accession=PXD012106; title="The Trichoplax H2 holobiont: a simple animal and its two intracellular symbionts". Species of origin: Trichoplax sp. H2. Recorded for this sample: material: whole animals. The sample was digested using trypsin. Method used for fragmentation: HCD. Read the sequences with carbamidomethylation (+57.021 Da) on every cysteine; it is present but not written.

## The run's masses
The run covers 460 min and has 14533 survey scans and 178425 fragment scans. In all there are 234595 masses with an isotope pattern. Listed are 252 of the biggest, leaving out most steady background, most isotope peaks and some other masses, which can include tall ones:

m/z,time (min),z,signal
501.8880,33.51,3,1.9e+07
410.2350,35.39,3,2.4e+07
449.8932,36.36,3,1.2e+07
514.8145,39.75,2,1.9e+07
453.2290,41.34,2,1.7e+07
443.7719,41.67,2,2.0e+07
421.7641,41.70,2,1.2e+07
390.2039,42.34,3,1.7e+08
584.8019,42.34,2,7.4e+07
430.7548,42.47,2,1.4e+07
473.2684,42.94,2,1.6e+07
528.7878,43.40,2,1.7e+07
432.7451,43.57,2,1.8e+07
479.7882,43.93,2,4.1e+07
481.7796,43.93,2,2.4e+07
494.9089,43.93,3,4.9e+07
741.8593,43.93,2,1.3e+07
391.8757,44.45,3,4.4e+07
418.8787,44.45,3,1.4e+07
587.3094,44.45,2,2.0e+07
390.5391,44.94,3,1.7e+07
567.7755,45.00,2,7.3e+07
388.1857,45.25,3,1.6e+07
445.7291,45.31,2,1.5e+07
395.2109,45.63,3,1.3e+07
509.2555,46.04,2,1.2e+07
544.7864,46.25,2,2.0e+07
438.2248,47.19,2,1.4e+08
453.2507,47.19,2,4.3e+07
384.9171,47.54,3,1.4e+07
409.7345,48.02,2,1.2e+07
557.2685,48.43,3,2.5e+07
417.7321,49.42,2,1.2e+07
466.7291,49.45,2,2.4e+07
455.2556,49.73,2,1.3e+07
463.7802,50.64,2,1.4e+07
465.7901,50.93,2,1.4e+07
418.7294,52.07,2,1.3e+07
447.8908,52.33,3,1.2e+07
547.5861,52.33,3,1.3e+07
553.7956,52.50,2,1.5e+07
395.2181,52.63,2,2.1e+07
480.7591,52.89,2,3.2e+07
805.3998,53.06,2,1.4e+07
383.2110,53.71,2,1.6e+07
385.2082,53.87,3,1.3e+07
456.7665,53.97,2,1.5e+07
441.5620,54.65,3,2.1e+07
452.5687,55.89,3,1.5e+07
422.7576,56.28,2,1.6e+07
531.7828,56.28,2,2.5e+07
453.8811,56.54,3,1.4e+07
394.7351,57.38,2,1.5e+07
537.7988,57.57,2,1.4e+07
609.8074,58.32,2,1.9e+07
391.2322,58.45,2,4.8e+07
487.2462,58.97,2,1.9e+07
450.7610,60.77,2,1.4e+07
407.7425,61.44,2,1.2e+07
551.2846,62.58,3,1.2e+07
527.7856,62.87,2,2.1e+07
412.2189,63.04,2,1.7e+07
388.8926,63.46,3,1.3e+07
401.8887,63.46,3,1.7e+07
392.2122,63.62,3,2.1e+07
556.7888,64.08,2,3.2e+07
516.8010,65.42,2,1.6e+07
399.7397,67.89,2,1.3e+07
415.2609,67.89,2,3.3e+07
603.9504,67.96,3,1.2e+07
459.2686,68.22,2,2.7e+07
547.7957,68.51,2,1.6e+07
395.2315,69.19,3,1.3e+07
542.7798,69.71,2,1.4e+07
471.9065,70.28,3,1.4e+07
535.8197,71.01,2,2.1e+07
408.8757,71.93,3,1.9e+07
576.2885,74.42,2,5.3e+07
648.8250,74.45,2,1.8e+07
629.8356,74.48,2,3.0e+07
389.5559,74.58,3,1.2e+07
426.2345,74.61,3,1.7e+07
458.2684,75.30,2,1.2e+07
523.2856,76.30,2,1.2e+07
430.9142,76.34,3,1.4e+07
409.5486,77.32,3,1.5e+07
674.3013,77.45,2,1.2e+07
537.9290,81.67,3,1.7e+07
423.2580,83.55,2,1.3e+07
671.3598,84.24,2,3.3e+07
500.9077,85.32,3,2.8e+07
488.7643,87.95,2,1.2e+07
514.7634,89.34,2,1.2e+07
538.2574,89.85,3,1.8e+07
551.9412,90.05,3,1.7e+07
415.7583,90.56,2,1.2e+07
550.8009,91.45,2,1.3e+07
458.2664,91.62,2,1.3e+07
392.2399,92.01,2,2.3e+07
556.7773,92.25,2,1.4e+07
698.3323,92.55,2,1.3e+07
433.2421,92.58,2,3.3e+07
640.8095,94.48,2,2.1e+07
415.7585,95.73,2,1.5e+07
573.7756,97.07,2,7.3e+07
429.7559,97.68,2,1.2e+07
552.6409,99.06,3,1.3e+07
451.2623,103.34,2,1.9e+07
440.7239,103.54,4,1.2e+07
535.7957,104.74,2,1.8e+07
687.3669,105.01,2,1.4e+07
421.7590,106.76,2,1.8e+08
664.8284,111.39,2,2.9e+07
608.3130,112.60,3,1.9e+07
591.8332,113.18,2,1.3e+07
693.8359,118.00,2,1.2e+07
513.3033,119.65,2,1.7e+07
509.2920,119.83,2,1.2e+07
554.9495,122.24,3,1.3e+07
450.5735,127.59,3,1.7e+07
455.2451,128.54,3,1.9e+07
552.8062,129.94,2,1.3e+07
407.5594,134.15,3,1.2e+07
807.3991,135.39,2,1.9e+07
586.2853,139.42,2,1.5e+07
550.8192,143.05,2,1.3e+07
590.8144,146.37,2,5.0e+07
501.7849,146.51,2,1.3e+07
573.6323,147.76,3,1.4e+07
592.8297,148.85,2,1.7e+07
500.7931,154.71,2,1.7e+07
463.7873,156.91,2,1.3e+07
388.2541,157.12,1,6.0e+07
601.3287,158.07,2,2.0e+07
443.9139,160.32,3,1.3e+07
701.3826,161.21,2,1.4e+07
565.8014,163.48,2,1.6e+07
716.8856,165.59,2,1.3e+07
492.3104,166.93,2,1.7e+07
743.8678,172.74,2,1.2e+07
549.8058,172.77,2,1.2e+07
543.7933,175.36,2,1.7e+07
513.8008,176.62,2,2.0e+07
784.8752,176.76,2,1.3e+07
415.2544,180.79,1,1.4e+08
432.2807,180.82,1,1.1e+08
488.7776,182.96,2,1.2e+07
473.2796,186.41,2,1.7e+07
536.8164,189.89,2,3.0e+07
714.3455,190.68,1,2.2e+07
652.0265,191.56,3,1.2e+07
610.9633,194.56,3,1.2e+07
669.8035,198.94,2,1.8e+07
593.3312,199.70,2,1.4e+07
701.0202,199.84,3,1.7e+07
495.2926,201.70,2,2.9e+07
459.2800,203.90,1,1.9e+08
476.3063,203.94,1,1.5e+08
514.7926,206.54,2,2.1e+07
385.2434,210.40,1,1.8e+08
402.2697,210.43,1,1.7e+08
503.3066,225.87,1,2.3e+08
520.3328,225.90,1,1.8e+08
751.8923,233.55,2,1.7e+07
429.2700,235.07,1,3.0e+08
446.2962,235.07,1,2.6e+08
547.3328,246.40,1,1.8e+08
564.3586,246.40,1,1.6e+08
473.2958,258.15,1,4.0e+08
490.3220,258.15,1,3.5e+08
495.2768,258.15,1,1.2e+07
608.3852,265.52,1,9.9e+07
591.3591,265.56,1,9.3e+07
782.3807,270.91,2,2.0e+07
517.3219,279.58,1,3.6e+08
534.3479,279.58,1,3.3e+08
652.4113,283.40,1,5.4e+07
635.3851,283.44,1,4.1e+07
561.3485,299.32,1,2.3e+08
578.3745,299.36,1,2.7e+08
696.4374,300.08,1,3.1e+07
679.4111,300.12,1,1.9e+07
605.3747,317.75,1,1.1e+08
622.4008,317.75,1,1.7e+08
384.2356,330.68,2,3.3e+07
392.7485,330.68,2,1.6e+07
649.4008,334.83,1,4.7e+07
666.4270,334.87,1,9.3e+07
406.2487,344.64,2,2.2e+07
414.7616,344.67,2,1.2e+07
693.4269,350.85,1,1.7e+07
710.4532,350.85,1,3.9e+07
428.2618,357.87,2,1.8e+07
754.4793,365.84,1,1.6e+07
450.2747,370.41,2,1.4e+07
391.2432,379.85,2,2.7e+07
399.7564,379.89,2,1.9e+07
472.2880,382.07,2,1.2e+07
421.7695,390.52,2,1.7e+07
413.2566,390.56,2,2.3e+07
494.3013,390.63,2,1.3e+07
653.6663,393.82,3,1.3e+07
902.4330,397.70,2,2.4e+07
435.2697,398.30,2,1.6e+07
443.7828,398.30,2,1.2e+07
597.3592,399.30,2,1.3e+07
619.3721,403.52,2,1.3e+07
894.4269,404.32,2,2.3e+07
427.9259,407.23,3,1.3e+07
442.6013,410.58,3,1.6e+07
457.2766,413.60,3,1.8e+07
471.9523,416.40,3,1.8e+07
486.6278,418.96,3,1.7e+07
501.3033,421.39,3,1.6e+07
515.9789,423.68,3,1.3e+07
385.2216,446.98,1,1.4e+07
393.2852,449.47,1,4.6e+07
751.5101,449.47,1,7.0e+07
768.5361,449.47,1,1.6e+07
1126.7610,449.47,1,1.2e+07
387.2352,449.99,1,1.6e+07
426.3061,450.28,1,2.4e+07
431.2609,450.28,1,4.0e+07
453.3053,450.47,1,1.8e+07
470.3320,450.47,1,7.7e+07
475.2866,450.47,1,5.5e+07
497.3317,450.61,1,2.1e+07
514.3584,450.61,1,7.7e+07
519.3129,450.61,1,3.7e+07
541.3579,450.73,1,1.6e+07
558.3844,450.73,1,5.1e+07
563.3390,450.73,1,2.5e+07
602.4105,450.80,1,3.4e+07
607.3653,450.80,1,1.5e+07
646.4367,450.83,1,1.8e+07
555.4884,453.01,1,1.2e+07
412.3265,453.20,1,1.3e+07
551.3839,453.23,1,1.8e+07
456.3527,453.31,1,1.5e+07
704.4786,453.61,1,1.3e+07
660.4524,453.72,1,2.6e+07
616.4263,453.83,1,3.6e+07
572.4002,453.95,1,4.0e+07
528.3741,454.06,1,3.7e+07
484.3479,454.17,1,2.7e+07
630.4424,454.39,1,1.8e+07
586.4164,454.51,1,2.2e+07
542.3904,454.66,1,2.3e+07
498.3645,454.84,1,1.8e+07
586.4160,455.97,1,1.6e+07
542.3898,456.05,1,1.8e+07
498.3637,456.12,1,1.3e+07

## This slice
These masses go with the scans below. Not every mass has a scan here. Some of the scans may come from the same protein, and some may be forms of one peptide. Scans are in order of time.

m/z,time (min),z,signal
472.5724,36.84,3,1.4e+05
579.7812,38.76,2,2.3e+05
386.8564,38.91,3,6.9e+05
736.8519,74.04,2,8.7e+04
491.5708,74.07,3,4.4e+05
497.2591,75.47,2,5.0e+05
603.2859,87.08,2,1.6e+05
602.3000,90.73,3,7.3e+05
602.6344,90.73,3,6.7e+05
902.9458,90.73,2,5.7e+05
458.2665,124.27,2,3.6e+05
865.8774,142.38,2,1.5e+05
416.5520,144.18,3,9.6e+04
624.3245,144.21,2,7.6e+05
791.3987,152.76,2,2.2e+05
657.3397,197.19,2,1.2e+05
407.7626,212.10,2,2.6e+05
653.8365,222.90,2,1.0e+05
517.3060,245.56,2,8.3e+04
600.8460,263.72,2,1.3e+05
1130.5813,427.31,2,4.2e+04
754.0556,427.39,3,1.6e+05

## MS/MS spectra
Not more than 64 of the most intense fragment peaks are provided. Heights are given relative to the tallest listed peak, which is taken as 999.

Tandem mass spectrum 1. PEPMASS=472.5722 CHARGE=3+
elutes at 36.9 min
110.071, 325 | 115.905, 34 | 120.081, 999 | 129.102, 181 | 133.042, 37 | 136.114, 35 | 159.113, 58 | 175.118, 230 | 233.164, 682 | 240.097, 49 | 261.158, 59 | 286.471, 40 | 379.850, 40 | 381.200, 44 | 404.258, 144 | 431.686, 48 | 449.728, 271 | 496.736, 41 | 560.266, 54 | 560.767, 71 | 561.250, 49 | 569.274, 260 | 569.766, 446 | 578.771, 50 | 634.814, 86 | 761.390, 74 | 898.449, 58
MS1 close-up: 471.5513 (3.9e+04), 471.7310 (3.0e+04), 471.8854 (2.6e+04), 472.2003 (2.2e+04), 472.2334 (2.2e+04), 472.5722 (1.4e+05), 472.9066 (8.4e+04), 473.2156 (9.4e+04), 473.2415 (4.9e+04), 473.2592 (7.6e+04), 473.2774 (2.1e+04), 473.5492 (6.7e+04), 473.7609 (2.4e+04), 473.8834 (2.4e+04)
Assigned peaks: [(175.12, "y1 +R"), (404.26, "y3 +KT"), (761.39, "y7"), (381.20, "y7^2+"), (898.45, "y8 +H"), (449.73, "y8^2+"), (634.81, "y11^2+ +IQE"), (261.16, "b2 +FI"), (569.27, "y10-H2O^2+"), (569.77, "y10-NH3^2+"), (233.16, "a2"), (110.07, "imm. H"), (120.08, "imm. F")]
Top hit: FIQEHGANDKTR
Posterior probability: 99%

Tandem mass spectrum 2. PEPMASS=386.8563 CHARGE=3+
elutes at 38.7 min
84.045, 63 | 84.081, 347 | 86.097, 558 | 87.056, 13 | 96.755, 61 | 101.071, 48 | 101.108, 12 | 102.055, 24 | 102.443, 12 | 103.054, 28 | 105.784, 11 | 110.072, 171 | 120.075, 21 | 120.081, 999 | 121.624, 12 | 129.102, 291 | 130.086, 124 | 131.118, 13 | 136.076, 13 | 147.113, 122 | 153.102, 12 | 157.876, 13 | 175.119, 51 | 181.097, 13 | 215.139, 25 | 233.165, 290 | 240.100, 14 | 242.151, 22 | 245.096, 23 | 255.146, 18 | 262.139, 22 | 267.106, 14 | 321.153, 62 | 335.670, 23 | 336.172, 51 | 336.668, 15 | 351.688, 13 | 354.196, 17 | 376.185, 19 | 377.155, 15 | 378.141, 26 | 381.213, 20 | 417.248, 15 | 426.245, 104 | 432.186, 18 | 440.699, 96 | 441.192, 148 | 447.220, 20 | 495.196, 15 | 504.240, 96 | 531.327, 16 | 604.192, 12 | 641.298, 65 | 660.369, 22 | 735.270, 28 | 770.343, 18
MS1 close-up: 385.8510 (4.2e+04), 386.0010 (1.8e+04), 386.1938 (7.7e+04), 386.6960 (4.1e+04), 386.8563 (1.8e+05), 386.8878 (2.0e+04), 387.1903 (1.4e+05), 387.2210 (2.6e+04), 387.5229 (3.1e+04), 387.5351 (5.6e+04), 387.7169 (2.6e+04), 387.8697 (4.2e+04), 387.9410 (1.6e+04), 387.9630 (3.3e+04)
Compared with scan 1, this peptide measures about 257.15 Da lighter. Shifted by that mass, divided by the ion's charge: that scan's y3 to 147.11 (y1 here), y7 to 504.24 (y5 here), y8 to 641.30 (y6 here), y8^2+ to 321.15 (y6^2+ here).
Assigned peaks: [(147.11, "y1 +K"), (262.14, "y2 +D"), (376.19, "y3 +N"), (447.22, "y4 +A"), (504.24, "y5 +G"), (641.30, "y6 +H"), (321.15, "y6^2+"), (770.34, "y7 +E"), (129.10, "y1-H2O"), (130.09, "y1-NH3"), (441.19, "y8-NH3^2+"), (440.70, "b8-NH3^2+"), (233.17, "a2"), (242.15, "internal IQ"), (267.11, "internal EH"), (84.05, "imm. E-H2O"), (84.08, "imm. K-NH3"), (86.10, "imm. L/I"), (87.06, "imm. N"), (101.07, "imm. Q"), (101.11, "imm. K"), (102.06, "imm. E"), (110.07, "imm. H"), (120.08, "imm. F")]
Top hit: FIQEHGANDK
Posterior probability: 99%

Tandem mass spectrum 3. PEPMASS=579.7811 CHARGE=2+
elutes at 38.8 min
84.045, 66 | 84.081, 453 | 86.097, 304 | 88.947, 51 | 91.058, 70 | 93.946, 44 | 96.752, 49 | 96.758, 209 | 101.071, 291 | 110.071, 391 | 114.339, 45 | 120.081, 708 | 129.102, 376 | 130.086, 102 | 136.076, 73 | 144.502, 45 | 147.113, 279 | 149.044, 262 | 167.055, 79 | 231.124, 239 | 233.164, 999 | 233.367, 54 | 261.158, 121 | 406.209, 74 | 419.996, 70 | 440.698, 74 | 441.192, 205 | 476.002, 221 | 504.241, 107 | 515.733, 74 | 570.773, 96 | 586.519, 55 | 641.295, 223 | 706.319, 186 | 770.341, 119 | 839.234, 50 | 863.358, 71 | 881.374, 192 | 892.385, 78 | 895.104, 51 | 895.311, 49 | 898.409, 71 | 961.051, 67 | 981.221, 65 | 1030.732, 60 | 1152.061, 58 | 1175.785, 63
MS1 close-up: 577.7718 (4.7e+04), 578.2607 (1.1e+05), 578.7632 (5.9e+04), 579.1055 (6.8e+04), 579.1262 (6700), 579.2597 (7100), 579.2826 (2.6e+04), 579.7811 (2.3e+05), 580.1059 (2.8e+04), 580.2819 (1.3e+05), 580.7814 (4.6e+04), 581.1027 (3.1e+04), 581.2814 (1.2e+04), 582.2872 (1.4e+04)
Same neutral mass as scan 2, at another charge and at about the same time. The peaks in common include that scan's y1, y5, y6 and y7.
Assigned peaks: [(147.11, "y1 +K"), (504.24, "y5"), (641.30, "y6 +H"), (770.34, "y7 +E"), (898.41, "y8 +Q"), (261.16, "b2 +FI"), (129.10, "y1-H2O"), (130.09, "y1-NH3"), (881.37, "y8-NH3"), (441.19, "y8-NH3^2+"), (440.70, "b8-NH3^2+"), (233.16, "a2"), (570.77, "prec-H2O^2+"), (84.05, "imm. E-H2O"), (84.08, "imm. K-NH3"), (86.10, "imm. L/I"), (101.07, "imm. Q"), (110.07, "imm. H"), (120.08, "imm. F")]
Top hit: FIQEHGANDK
Posterior probability: 99%

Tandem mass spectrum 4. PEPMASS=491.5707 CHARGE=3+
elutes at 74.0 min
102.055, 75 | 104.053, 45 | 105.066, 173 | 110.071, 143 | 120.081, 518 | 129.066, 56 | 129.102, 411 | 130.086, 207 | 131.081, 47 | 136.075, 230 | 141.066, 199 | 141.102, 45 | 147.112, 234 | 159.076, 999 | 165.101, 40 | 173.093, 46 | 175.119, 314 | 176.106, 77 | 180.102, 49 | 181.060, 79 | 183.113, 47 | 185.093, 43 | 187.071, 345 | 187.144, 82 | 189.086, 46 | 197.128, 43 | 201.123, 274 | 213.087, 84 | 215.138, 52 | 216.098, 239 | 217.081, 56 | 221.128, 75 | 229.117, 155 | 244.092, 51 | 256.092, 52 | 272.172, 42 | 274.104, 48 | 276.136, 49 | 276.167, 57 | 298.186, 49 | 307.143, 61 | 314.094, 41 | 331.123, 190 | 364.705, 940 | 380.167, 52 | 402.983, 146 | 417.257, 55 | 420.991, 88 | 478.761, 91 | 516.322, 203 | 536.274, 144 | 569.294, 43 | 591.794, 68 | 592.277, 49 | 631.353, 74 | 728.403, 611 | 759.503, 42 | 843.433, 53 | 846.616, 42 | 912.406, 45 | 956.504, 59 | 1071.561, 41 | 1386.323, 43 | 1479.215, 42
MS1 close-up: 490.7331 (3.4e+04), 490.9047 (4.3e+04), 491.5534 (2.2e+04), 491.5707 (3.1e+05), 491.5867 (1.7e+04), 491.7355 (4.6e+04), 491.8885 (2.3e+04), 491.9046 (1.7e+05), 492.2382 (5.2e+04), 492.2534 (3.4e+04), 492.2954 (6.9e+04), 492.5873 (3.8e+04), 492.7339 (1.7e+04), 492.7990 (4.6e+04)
Assigned peaks: [(175.12, "y1 +R"), (417.26, "y3 +NK"), (516.32, "y4 +V"), (631.35, "y5 +D"), (728.40, "y6 +P"), (364.71, "y6^2+"), (843.43, "y7 +D"), (956.50, "y8 +L"), (478.76, "y8^2+"), (536.27, "y9^2+ +D"), (187.07, "b2 +DA"), (274.10, "b3 +S"), (591.79, "y10-NH3^2+"), (256.09, "b3-H2O"), (159.08, "a2"), (185.09, "internal DP-CO"), (201.12, "internal DL-CO"), (213.09, "internal DP"), (216.10, "internal SQ"), (229.12, "internal DL"), (244.09, "internal QD"), (331.12, "internal SQD")]
Top hit: DASQDLDPDVNKR
Posterior probability: 99%

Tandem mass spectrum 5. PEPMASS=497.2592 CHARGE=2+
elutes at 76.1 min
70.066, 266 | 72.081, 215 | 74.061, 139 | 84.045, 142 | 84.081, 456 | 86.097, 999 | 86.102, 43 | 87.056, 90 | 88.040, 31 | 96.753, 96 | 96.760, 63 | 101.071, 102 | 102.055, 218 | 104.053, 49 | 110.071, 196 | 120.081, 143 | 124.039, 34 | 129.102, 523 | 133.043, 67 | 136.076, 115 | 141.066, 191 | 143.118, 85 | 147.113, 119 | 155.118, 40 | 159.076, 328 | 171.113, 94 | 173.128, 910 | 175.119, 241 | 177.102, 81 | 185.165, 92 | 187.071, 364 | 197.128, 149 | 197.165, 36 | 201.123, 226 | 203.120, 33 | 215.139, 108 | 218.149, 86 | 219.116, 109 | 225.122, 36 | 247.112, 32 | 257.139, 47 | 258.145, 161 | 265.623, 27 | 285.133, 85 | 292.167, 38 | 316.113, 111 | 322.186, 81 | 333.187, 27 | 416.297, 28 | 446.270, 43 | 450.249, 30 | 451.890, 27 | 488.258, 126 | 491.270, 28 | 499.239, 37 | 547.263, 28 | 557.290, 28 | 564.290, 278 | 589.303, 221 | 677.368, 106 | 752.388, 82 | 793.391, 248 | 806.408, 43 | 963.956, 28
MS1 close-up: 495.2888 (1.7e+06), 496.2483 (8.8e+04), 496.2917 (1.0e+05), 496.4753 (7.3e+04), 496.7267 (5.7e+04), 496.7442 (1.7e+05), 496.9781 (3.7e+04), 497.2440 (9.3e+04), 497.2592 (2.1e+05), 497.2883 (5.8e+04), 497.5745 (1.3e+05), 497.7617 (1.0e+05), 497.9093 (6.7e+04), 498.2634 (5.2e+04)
Assigned peaks: [(175.12, "y1 +R"), (488.26, "y4 +GQQ"), (589.30, "y5 +T"), (793.39, "y7 +GF"), (201.12, "b2 +SL"), (258.15, "b3 +G"), (173.13, "a2"), (74.06, "imm. T"), (84.05, "imm. Q-NH3"), (86.10, "imm. L/I"), (101.07, "imm. Q"), (120.08, "imm. F")]
Top hit: SLGFTGQQR
Posterior probability: 98%

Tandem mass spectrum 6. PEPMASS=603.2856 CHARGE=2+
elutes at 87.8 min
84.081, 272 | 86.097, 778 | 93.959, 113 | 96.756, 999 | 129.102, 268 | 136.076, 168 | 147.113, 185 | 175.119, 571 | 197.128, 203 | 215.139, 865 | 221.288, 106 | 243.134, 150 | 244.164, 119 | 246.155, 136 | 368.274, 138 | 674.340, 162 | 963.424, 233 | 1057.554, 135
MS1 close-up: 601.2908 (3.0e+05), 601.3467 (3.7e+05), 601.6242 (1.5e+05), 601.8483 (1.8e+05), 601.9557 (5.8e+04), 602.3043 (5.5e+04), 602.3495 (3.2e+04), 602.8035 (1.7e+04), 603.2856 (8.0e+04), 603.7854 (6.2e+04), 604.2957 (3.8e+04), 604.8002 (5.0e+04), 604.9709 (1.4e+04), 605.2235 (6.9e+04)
Assigned peaks: [(175.12, "y1 +R"), (246.16, "y2 +A"), (674.34, "y6"), (963.42, "y9 +SSD"), (243.13, "b2 +EL"), (215.14, "a2"), (86.10, "imm. L/I")]
Top hit: ELSSDEGELAR
Posterior probability: 90%

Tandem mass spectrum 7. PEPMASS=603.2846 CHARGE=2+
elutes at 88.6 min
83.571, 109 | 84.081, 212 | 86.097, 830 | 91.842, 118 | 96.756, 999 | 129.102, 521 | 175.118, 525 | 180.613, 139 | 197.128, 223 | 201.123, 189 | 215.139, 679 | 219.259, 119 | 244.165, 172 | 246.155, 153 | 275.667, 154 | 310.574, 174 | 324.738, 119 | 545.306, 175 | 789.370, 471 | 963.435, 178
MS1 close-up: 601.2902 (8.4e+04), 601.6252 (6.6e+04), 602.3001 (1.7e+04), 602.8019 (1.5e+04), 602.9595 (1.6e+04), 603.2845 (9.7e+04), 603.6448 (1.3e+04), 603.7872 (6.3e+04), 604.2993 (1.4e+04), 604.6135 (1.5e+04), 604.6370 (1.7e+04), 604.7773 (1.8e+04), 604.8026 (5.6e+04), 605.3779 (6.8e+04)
Same precursor as scan 6. The peaks in common include that scan's y1, y2 and y9.
Assigned peaks: [(175.12, "y1 +R"), (246.16, "y2 +A"), (545.31, "y5 +GEL"), (789.37, "y7 +DE"), (963.44, "y9 +SS"), (215.14, "a2"), (201.12, "internal LS"), (86.10, "imm. L/I")]
Top hit: ELSSDEGELAR
Posterior probability: 99%

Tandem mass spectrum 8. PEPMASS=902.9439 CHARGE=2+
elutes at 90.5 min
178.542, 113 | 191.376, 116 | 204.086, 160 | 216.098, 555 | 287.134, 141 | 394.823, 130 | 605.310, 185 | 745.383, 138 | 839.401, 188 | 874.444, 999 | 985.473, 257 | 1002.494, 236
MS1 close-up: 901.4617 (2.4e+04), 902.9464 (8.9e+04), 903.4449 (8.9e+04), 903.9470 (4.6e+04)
Assigned peaks: [(605.31, "y5"), (874.44, "y8 +PTA"), (1002.49, "y9 +Q"), (216.10, "b2 +SQ"), (287.13, "b3 +A"), (985.47, "y9-NH3")]
Top hit: SQATTQSVQPTAACNIK
Posterior probability: 90%

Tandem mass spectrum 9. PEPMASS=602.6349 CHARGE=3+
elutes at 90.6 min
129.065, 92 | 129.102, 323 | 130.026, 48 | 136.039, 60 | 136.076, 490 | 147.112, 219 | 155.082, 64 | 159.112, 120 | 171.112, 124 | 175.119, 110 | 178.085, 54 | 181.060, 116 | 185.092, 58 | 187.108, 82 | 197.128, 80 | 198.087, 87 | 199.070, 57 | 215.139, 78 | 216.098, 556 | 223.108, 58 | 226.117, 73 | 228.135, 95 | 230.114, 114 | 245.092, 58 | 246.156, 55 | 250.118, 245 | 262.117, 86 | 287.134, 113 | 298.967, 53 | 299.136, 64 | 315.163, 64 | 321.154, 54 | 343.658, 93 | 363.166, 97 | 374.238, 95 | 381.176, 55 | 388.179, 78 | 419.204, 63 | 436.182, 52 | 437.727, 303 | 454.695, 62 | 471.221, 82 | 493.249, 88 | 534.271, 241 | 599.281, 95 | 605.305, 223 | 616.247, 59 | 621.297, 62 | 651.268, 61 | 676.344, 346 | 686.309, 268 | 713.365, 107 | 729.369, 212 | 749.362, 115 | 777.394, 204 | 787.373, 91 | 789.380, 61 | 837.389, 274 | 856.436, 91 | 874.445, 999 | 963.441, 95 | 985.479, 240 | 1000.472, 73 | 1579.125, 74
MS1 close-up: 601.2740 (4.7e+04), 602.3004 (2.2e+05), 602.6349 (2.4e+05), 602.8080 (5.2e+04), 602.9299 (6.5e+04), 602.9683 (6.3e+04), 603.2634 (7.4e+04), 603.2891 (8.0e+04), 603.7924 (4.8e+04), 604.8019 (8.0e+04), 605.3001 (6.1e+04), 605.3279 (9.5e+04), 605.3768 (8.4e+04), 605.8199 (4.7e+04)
Assigned peaks: [(147.11, "y1 +K"), (374.24, "y3 +NI"), (534.27, "y4 +C"), (605.31, "y5 +A"), (676.34, "y6 +A"), (777.39, "y7 +T"), (874.45, "y8 +P"), (437.73, "y8^2+"), (216.10, "b2 +SQ"), (287.13, "b3 +A"), (388.18, "b4 +T"), (129.10, "y1-H2O"), (856.44, "y8-H2O"), (985.48, "y9-NH3"), (493.25, "y9-NH3^2+"), (198.09, "b2-H2O"), (199.07, "b2-NH3"), (471.22, "b5-H2O"), (599.28, "b6-H2O"), (686.31, "b7-H2O"), (159.11, "internal SV-CO"), (187.11, "internal SV"), (226.12, "internal QP"), (228.14, "internal VQ"), (230.11, "internal TQ"), (315.16, "internal QSV")]
Top hit: SQATTQSVQPTAACNIK isolated at M+1
Posterior probability: 99%

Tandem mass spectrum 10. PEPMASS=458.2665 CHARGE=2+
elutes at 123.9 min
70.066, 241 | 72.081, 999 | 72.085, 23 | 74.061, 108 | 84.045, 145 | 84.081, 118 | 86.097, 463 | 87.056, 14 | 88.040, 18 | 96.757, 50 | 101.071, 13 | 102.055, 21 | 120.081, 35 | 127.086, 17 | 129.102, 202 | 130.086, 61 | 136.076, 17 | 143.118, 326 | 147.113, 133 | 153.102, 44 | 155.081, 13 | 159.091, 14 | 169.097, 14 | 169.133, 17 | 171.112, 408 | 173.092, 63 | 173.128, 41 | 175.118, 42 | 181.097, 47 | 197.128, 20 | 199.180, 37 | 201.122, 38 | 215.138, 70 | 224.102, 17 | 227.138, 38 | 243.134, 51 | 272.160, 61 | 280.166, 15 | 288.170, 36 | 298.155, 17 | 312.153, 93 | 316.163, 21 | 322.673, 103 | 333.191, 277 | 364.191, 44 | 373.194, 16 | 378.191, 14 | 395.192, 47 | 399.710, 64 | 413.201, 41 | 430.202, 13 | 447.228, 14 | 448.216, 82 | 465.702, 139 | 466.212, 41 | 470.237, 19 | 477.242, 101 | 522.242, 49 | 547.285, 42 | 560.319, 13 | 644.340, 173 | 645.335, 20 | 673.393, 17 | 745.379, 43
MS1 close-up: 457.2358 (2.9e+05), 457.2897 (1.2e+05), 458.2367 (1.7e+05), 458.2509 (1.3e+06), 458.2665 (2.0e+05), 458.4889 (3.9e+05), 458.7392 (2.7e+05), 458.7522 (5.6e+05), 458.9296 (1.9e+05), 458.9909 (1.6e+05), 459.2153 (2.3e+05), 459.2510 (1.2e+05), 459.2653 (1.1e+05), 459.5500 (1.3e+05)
Assigned peaks: [(175.12, "y1 +R"), (333.19, "y3 +AS"), (447.23, "y4 +N"), (560.32, "y5 +L"), (673.39, "y6 +L"), (243.13, "b2 +IE"), (316.16, "y3-NH3"), (430.20, "y4-NH3"), (215.14, "a2"), (84.05, "imm. E-H2O"), (86.10, "imm. L/I"), (87.06, "imm. N"), (102.06, "imm. E")]
Top hit: IELLNASR
Posterior probability: 98%
Probably mixed in: VATPVDWK (2+, m/z 458.25): y1 147.11, b2 171.11, b3 272.16, y3 448.22, y4 547.29, y5 644.34

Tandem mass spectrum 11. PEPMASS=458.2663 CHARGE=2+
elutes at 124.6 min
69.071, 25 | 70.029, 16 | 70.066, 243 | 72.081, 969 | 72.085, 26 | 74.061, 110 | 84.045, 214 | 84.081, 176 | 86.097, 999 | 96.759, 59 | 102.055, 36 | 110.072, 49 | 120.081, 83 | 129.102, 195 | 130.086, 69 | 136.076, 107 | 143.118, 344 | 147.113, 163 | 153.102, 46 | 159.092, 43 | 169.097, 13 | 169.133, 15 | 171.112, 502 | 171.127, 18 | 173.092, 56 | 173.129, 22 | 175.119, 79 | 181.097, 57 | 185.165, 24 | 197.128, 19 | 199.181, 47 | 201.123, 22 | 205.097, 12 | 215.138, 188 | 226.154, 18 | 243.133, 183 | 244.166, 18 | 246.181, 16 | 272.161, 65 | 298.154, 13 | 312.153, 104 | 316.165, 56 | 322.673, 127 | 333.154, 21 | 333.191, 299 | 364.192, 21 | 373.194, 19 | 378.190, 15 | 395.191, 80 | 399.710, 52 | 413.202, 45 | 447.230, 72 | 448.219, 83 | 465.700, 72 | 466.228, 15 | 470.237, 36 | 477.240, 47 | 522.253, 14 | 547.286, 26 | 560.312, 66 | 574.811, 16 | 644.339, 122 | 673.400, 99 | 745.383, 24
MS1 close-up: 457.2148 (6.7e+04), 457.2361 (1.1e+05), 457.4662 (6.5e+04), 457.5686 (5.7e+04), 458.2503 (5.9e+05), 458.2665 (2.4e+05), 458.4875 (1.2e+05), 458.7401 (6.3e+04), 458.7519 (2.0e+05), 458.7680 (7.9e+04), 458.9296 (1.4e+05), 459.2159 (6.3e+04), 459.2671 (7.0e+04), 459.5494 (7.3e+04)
Same precursor as scan 10. Shared peaks include scan 10's b2, y1, y3, y4, y5 and y6.
Assigned peaks: [(175.12, "y1 +R"), (333.19, "y3 +AS"), (447.23, "y4 +N"), (560.31, "y5 +L"), (673.40, "y6 +L"), (243.13, "b2 +IE"), (316.17, "y3-NH3"), (215.14, "a2"), (84.05, "imm. E-H2O"), (86.10, "imm. L/I"), (102.06, "imm. E")]
Top hit: IELLNASR
Posterior probability: 98%
Probably mixed in: VATPVDWK (2+, m/z 458.25): y1 147.11, b2 171.11, b3 272.16, y3 448.22, y4 547.29, y5 644.34, y6 745.38

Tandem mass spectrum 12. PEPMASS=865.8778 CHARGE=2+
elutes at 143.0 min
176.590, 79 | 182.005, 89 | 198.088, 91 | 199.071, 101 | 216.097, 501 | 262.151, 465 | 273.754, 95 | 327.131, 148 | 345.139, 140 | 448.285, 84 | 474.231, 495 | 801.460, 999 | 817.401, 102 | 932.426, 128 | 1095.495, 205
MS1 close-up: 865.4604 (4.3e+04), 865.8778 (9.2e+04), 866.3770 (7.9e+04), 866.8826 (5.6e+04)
Assigned peaks: [(262.15, "y2 +SR"), (474.23, "y4 +PD"), (817.40, "y7 +TEL"), (932.43, "y8 +D"), (1095.50, "y9 +Y"), (216.10, "b2 +NT"), (345.14, "b3 +E"), (198.09, "b2-H2O"), (199.07, "b2-NH3"), (327.13, "b3-H2O")]
Top hit: NTEYQYDTELPDSR
Posterior probability: 99%

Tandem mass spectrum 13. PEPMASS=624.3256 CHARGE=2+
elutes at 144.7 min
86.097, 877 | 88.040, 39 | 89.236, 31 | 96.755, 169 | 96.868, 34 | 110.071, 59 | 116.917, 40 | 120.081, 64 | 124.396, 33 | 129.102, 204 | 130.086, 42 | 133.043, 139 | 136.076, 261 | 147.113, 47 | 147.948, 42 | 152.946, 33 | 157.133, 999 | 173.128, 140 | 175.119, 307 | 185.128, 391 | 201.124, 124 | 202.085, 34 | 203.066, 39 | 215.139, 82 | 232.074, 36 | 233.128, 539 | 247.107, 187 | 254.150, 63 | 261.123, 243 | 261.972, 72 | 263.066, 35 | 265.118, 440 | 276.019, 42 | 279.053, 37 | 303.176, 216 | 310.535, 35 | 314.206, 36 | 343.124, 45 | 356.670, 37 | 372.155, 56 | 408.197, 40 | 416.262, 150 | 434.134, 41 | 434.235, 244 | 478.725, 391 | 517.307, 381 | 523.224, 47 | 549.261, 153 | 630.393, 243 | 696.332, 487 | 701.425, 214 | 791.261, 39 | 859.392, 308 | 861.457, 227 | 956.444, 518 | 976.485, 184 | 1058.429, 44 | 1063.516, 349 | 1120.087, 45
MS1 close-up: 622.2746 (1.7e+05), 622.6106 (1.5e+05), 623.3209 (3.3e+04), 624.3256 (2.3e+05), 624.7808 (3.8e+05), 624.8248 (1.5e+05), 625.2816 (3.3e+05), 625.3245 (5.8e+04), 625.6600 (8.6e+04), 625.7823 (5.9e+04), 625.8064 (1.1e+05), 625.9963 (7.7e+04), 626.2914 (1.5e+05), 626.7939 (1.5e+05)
Assigned peaks: [(175.12, "y1 +R"), (303.18, "y2 +Q"), (416.26, "y3 +I"), (517.31, "y4 +T"), (630.39, "y5 +L"), (701.43, "y6 +A"), (861.46, "y7 +C"), (976.49, "y8 +D"), (1063.52, "y9 +S"), (185.13, "b2 +AL"), (254.15, "b3-H2O"), (157.13, "a2"), (173.13, "internal LS-CO"), (201.12, "internal LS"), (203.07, "internal SD"), (215.14, "internal LT"), (232.07, "internal CA"), (434.13, "internal SDCA"), (86.10, "imm. L/I"), (88.04, "imm. D"), (133.04, "imm. C(cam)")]
Top hit: ALSDCALTIQR
Posterior probability: 99%
Probably mixed in: EYPYFDSATR (2+, m/z 624.78): y4 434.24, y5 549.26, y6 696.33, y7 859.39, y8 956.44

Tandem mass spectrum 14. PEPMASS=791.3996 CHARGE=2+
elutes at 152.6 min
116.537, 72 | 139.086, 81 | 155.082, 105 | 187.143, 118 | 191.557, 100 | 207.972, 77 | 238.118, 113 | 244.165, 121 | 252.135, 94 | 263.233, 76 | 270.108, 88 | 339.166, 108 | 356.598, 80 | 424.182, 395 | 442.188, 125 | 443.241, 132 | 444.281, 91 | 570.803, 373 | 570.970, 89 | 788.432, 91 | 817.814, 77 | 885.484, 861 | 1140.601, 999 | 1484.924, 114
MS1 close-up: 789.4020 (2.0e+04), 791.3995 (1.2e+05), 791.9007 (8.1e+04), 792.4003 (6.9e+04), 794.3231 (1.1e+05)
Assigned peaks: [(244.17, "y2 +PK"), (788.43, "y8"), (885.48, "y9 +P"), (443.24, "y9^2+"), (1140.60, "y12 +PSA"), (570.80, "y12^2+"), (442.19, "b5"), (424.18, "b5-H2O"), (155.08, "internal GP"), (270.11, "internal DGP")]
Top hit: TDGPAPSAPPATFGAPK
Posterior probability: 90%

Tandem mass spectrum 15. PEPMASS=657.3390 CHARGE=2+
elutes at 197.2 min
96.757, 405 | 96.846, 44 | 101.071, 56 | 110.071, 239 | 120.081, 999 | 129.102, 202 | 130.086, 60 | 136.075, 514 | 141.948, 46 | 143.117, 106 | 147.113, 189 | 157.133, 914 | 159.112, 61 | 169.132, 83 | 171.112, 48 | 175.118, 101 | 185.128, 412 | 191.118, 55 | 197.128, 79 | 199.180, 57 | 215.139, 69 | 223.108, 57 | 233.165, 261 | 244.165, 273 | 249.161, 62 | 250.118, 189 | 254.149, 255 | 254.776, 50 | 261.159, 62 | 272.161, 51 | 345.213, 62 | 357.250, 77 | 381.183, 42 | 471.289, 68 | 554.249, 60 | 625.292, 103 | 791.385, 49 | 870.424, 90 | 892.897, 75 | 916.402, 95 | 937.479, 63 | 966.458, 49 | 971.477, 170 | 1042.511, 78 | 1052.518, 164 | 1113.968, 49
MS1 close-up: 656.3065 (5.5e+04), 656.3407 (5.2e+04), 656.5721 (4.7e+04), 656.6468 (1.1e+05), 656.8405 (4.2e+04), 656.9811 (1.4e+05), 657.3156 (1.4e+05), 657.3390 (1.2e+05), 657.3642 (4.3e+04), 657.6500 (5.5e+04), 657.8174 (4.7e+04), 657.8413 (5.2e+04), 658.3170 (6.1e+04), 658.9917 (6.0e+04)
Assigned peaks: [(147.11, "y1 +K"), (244.17, "y2 +P"), (345.21, "y3 +T"), (870.42, "y8"), (971.48, "y9 +T"), (1042.51, "y10 +A"), (272.16, "b3 +ASL"), (129.10, "y1-H2O"), (130.09, "y1-NH3"), (254.15, "b3-H2O"), (1052.52, "b11-H2O"), (120.08, "imm. F")]
Top hit: ASLATSGFSFTPK
Posterior probability: 98%

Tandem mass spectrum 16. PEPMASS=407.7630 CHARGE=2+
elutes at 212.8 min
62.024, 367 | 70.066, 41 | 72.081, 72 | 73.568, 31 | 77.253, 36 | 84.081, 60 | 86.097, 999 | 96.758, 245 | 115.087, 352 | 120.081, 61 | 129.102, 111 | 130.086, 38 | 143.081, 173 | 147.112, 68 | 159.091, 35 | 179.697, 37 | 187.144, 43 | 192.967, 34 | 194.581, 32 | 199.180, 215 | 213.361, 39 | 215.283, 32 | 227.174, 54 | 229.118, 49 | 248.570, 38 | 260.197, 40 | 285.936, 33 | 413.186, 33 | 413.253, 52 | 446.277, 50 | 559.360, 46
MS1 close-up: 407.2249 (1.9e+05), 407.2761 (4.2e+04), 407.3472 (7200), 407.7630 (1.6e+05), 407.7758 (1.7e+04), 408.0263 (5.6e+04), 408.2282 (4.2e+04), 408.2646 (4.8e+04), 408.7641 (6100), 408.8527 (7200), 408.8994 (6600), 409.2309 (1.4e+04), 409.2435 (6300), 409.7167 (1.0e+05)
Assigned peaks: [(147.11, "y1 +K"), (260.20, "y2 +L"), (446.28, "y3 +W"), (559.36, "y4 +L"), (143.08, "b2 +AA"), (129.10, "y1-H2O"), (130.09, "y1-NH3"), (115.09, "a2"), (199.18, "internal LL-CO"), (227.17, "internal LL"), (413.25, "internal LLW"), (84.08, "imm. K-NH3"), (86.10, "imm. L/I"), (159.09, "imm. W")]
Top hit: AALLWLK
Posterior probability: 99%

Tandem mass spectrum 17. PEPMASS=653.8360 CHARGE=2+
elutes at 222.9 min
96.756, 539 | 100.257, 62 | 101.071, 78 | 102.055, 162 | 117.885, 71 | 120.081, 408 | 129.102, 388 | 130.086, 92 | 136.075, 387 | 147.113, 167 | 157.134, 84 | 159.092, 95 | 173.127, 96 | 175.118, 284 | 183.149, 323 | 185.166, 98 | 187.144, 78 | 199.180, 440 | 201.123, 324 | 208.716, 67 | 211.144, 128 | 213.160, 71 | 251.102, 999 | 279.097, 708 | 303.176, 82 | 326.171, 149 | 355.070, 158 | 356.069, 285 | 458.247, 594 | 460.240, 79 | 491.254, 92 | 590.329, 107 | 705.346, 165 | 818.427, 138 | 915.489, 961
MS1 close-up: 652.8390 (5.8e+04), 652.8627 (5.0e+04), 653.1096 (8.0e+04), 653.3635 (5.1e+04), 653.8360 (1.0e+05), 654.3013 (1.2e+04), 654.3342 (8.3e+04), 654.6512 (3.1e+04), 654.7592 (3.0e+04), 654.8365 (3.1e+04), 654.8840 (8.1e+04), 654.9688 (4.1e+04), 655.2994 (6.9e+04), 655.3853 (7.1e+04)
Assigned peaks: [(175.12, "y1 +R"), (491.25, "y4 +TNT"), (590.33, "y5 +V"), (705.35, "y6 +D"), (818.43, "y7 +L"), (915.49, "y8 +P"), (458.25, "y8^2+"), (279.10, "b2 +DY"), (251.10, "a2"), (173.13, "internal VT-CO"), (183.15, "internal LP-CO"), (201.12, "internal VT"), (211.14, "internal LP"), (326.17, "internal PLD"), (136.08, "imm. Y")]
Top hit: DYLPLDVTNTR
Posterior probability: 99%

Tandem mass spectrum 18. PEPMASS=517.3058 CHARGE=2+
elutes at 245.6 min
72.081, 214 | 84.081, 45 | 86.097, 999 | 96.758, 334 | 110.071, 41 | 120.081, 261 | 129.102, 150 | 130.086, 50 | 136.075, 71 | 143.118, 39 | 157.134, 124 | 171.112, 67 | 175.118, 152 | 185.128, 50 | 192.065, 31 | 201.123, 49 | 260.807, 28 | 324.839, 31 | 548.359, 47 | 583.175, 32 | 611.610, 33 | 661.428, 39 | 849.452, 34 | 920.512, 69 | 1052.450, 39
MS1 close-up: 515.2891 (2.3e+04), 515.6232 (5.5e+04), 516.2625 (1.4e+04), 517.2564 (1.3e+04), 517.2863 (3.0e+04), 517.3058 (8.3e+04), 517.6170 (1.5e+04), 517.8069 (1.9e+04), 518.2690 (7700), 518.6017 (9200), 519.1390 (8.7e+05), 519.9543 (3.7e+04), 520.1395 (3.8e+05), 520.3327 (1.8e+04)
Assigned peaks: [(175.12, "y1 +R"), (548.36, "y4 +FII"), (661.43, "y5 +L"), (920.51, "y8 +GSD"), (171.11, "b2 +LG"), (143.12, "a2"), (86.10, "imm. L/I"), (120.08, "imm. F")]
Top hit: LGSDLFIIR
Posterior probability: 99%

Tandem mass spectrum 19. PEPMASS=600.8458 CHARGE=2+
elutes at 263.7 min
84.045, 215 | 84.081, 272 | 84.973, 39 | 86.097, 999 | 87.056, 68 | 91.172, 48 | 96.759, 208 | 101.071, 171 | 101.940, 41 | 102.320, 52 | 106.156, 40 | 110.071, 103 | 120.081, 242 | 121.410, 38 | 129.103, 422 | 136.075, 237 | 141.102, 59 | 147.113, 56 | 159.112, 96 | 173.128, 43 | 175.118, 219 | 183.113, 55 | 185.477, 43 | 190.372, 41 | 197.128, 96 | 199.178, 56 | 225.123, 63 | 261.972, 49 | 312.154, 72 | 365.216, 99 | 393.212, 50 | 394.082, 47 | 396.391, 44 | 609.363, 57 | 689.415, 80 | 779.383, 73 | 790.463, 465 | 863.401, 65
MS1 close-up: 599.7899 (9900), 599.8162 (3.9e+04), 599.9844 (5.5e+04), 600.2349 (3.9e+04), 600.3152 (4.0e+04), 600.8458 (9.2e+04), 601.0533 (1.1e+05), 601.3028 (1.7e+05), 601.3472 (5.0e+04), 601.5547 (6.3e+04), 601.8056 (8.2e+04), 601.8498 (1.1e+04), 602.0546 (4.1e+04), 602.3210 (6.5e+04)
Assigned peaks: [(147.11, "y1 +K"), (689.42, "y6"), (790.46, "y7 +T"), (225.12, "b2 +(pyro)-QL"), (312.15, "b3 +S"), (129.10, "y1-H2O"), (393.21, "b4-H2O"), (84.05, "a1"), (197.13, "a2"), (84.08, "imm. K-NH3"), (86.10, "imm. L/I"), (101.07, "imm. Q")]
Top hit: (pyro)-QLSVTSTQLLK
Posterior probability: 99%

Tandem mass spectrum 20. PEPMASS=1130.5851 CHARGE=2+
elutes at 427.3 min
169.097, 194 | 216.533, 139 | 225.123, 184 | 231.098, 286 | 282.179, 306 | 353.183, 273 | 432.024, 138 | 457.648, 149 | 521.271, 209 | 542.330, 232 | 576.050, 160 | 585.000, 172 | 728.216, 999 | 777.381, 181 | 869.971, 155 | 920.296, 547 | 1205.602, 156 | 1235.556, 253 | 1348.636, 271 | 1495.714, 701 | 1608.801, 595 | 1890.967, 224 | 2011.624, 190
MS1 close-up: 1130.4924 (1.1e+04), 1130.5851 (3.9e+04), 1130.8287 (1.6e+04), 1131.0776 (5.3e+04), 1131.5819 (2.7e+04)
Assigned peaks: [(777.38, "y6"), (1235.56, "y10"), (1348.64, "y11 +I"), (1495.71, "y12 +F"), (1608.80, "y13 +I"), (225.12, "b2-H2O"), (353.18, "b3-H2O"), (521.27, "b5-H2O"), (282.18, "internal PAI"), (542.33, "internal PAIIF")]
Top hit: ELQPAIIFIDEVDSLLCER
Posterior probability: 90%

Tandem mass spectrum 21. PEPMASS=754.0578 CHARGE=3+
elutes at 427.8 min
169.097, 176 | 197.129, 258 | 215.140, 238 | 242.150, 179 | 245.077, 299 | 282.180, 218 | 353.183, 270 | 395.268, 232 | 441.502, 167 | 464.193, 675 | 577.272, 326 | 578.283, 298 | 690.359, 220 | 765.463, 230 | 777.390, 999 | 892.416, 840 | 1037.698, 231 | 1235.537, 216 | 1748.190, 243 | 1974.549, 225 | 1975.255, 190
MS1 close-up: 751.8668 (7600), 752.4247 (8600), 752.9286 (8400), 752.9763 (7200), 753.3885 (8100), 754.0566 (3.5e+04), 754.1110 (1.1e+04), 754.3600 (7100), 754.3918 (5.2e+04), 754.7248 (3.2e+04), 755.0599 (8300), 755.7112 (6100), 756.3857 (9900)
Assigned peaks: [(464.19, "y3 +CER"), (577.27, "y4 +L"), (690.36, "y5 +L"), (777.39, "y6 +S"), (892.42, "y7 +D"), (1235.54, "y10 +DEV"), (765.46, "b7"), (353.18, "b3-H2O"), (215.14, "a2"), (169.10, "internal PA"), (242.15, "internal LQ"), (245.08, "internal DE"), (282.18, "internal PAI")]
Top hit: ELQPAIIFIDEVDSLLCER
Posterior probability: 90%

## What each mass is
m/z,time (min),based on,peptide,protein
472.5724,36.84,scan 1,FIQEHGANDKTR,AH domain-containing protein (B3RR81)
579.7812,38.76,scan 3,FIQEHGANDK,AH domain-containing protein (B3RR81)
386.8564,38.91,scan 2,FIQEHGANDK,AH domain-containing protein (B3RR81)
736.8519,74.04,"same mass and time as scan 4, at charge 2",DASQDLDPDVNKR,AH domain-containing protein (B3RR81)
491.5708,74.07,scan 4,DASQDLDPDVNKR,AH domain-containing protein (B3RR81)
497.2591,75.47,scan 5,SLGFTGQQR,AH domain-containing protein (B3RR81)
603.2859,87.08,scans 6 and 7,ELSSDEGELAR,AH domain-containing protein (B3RR81)
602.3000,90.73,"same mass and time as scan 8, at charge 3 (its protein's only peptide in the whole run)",SQATTQSVQPTAACNIK,Solute carrier organic anion transporter family member (B3RLL0) (rests on one peptide)
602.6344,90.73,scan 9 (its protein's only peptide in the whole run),SQATTQSVQPTAACNIK isolated at M+1,Solute carrier organic anion transporter family member (B3RLL0) (rests on one peptide)
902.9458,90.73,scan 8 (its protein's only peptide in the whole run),SQATTQSVQPTAACNIK,Solute carrier organic anion transporter family member (B3RLL0) (rests on one peptide)
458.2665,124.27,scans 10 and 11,IELLNASR,AH domain-containing protein (B3RR81)
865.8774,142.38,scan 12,NTEYQYDTELPDSR,AH domain-containing protein (B3RR81)
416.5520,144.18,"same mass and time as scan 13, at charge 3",ALSDCALTIQR,AH domain-containing protein (B3RR81)
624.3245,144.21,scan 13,ALSDCALTIQR,AH domain-containing protein (B3RR81)
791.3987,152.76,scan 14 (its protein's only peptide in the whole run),TDGPAPSAPPATFGAPK,ORF677 (rests on one peptide)
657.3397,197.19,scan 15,ASLATSGFSFTPK,Uncharacterized protein (B3S0J0)
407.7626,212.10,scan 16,AALLWLK,AH domain-containing protein (B3RR81)
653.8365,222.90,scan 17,DYLPLDVTNTR,Uncharacterized protein (B3S0J0)
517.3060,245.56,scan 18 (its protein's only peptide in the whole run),LGSDLFIIR,Uncharacterized protein (B3S625) (rests on one peptide)
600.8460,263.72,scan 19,(pyro)-QLSVTSTQLLK,AH domain-containing protein (B3RR81)
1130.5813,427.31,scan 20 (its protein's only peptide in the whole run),ELQPAIIFIDEVDSLLCER,microtubule-severing ATPase (B3S0V7) (rests on one peptide)
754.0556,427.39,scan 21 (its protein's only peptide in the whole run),ELQPAIIFIDEVDSLLCER,microtubule-severing ATPase (B3S0V7) (rests on one peptide)

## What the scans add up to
- Scans 1, 2, 3, 4, 5, 6, 7, 10, 11, 12, 13, 16 and 19: 10 peptides of AH domain-containing protein (TRIADDRAFT_2519, B3RR81, Trichoplax adhaerens). These scans cover residues 56-66, 77-99, 110-118, 139-149, 159-178, 207-214 and 323-336 of its 456 residues.
- Scans 15 and 17: 2 peptides of Uncharacterized protein (TRIADDRAFT_57067, B3S0J0, Trichoplax adhaerens). These scans cover residues 129-141 and 239-249 of its 510 residues.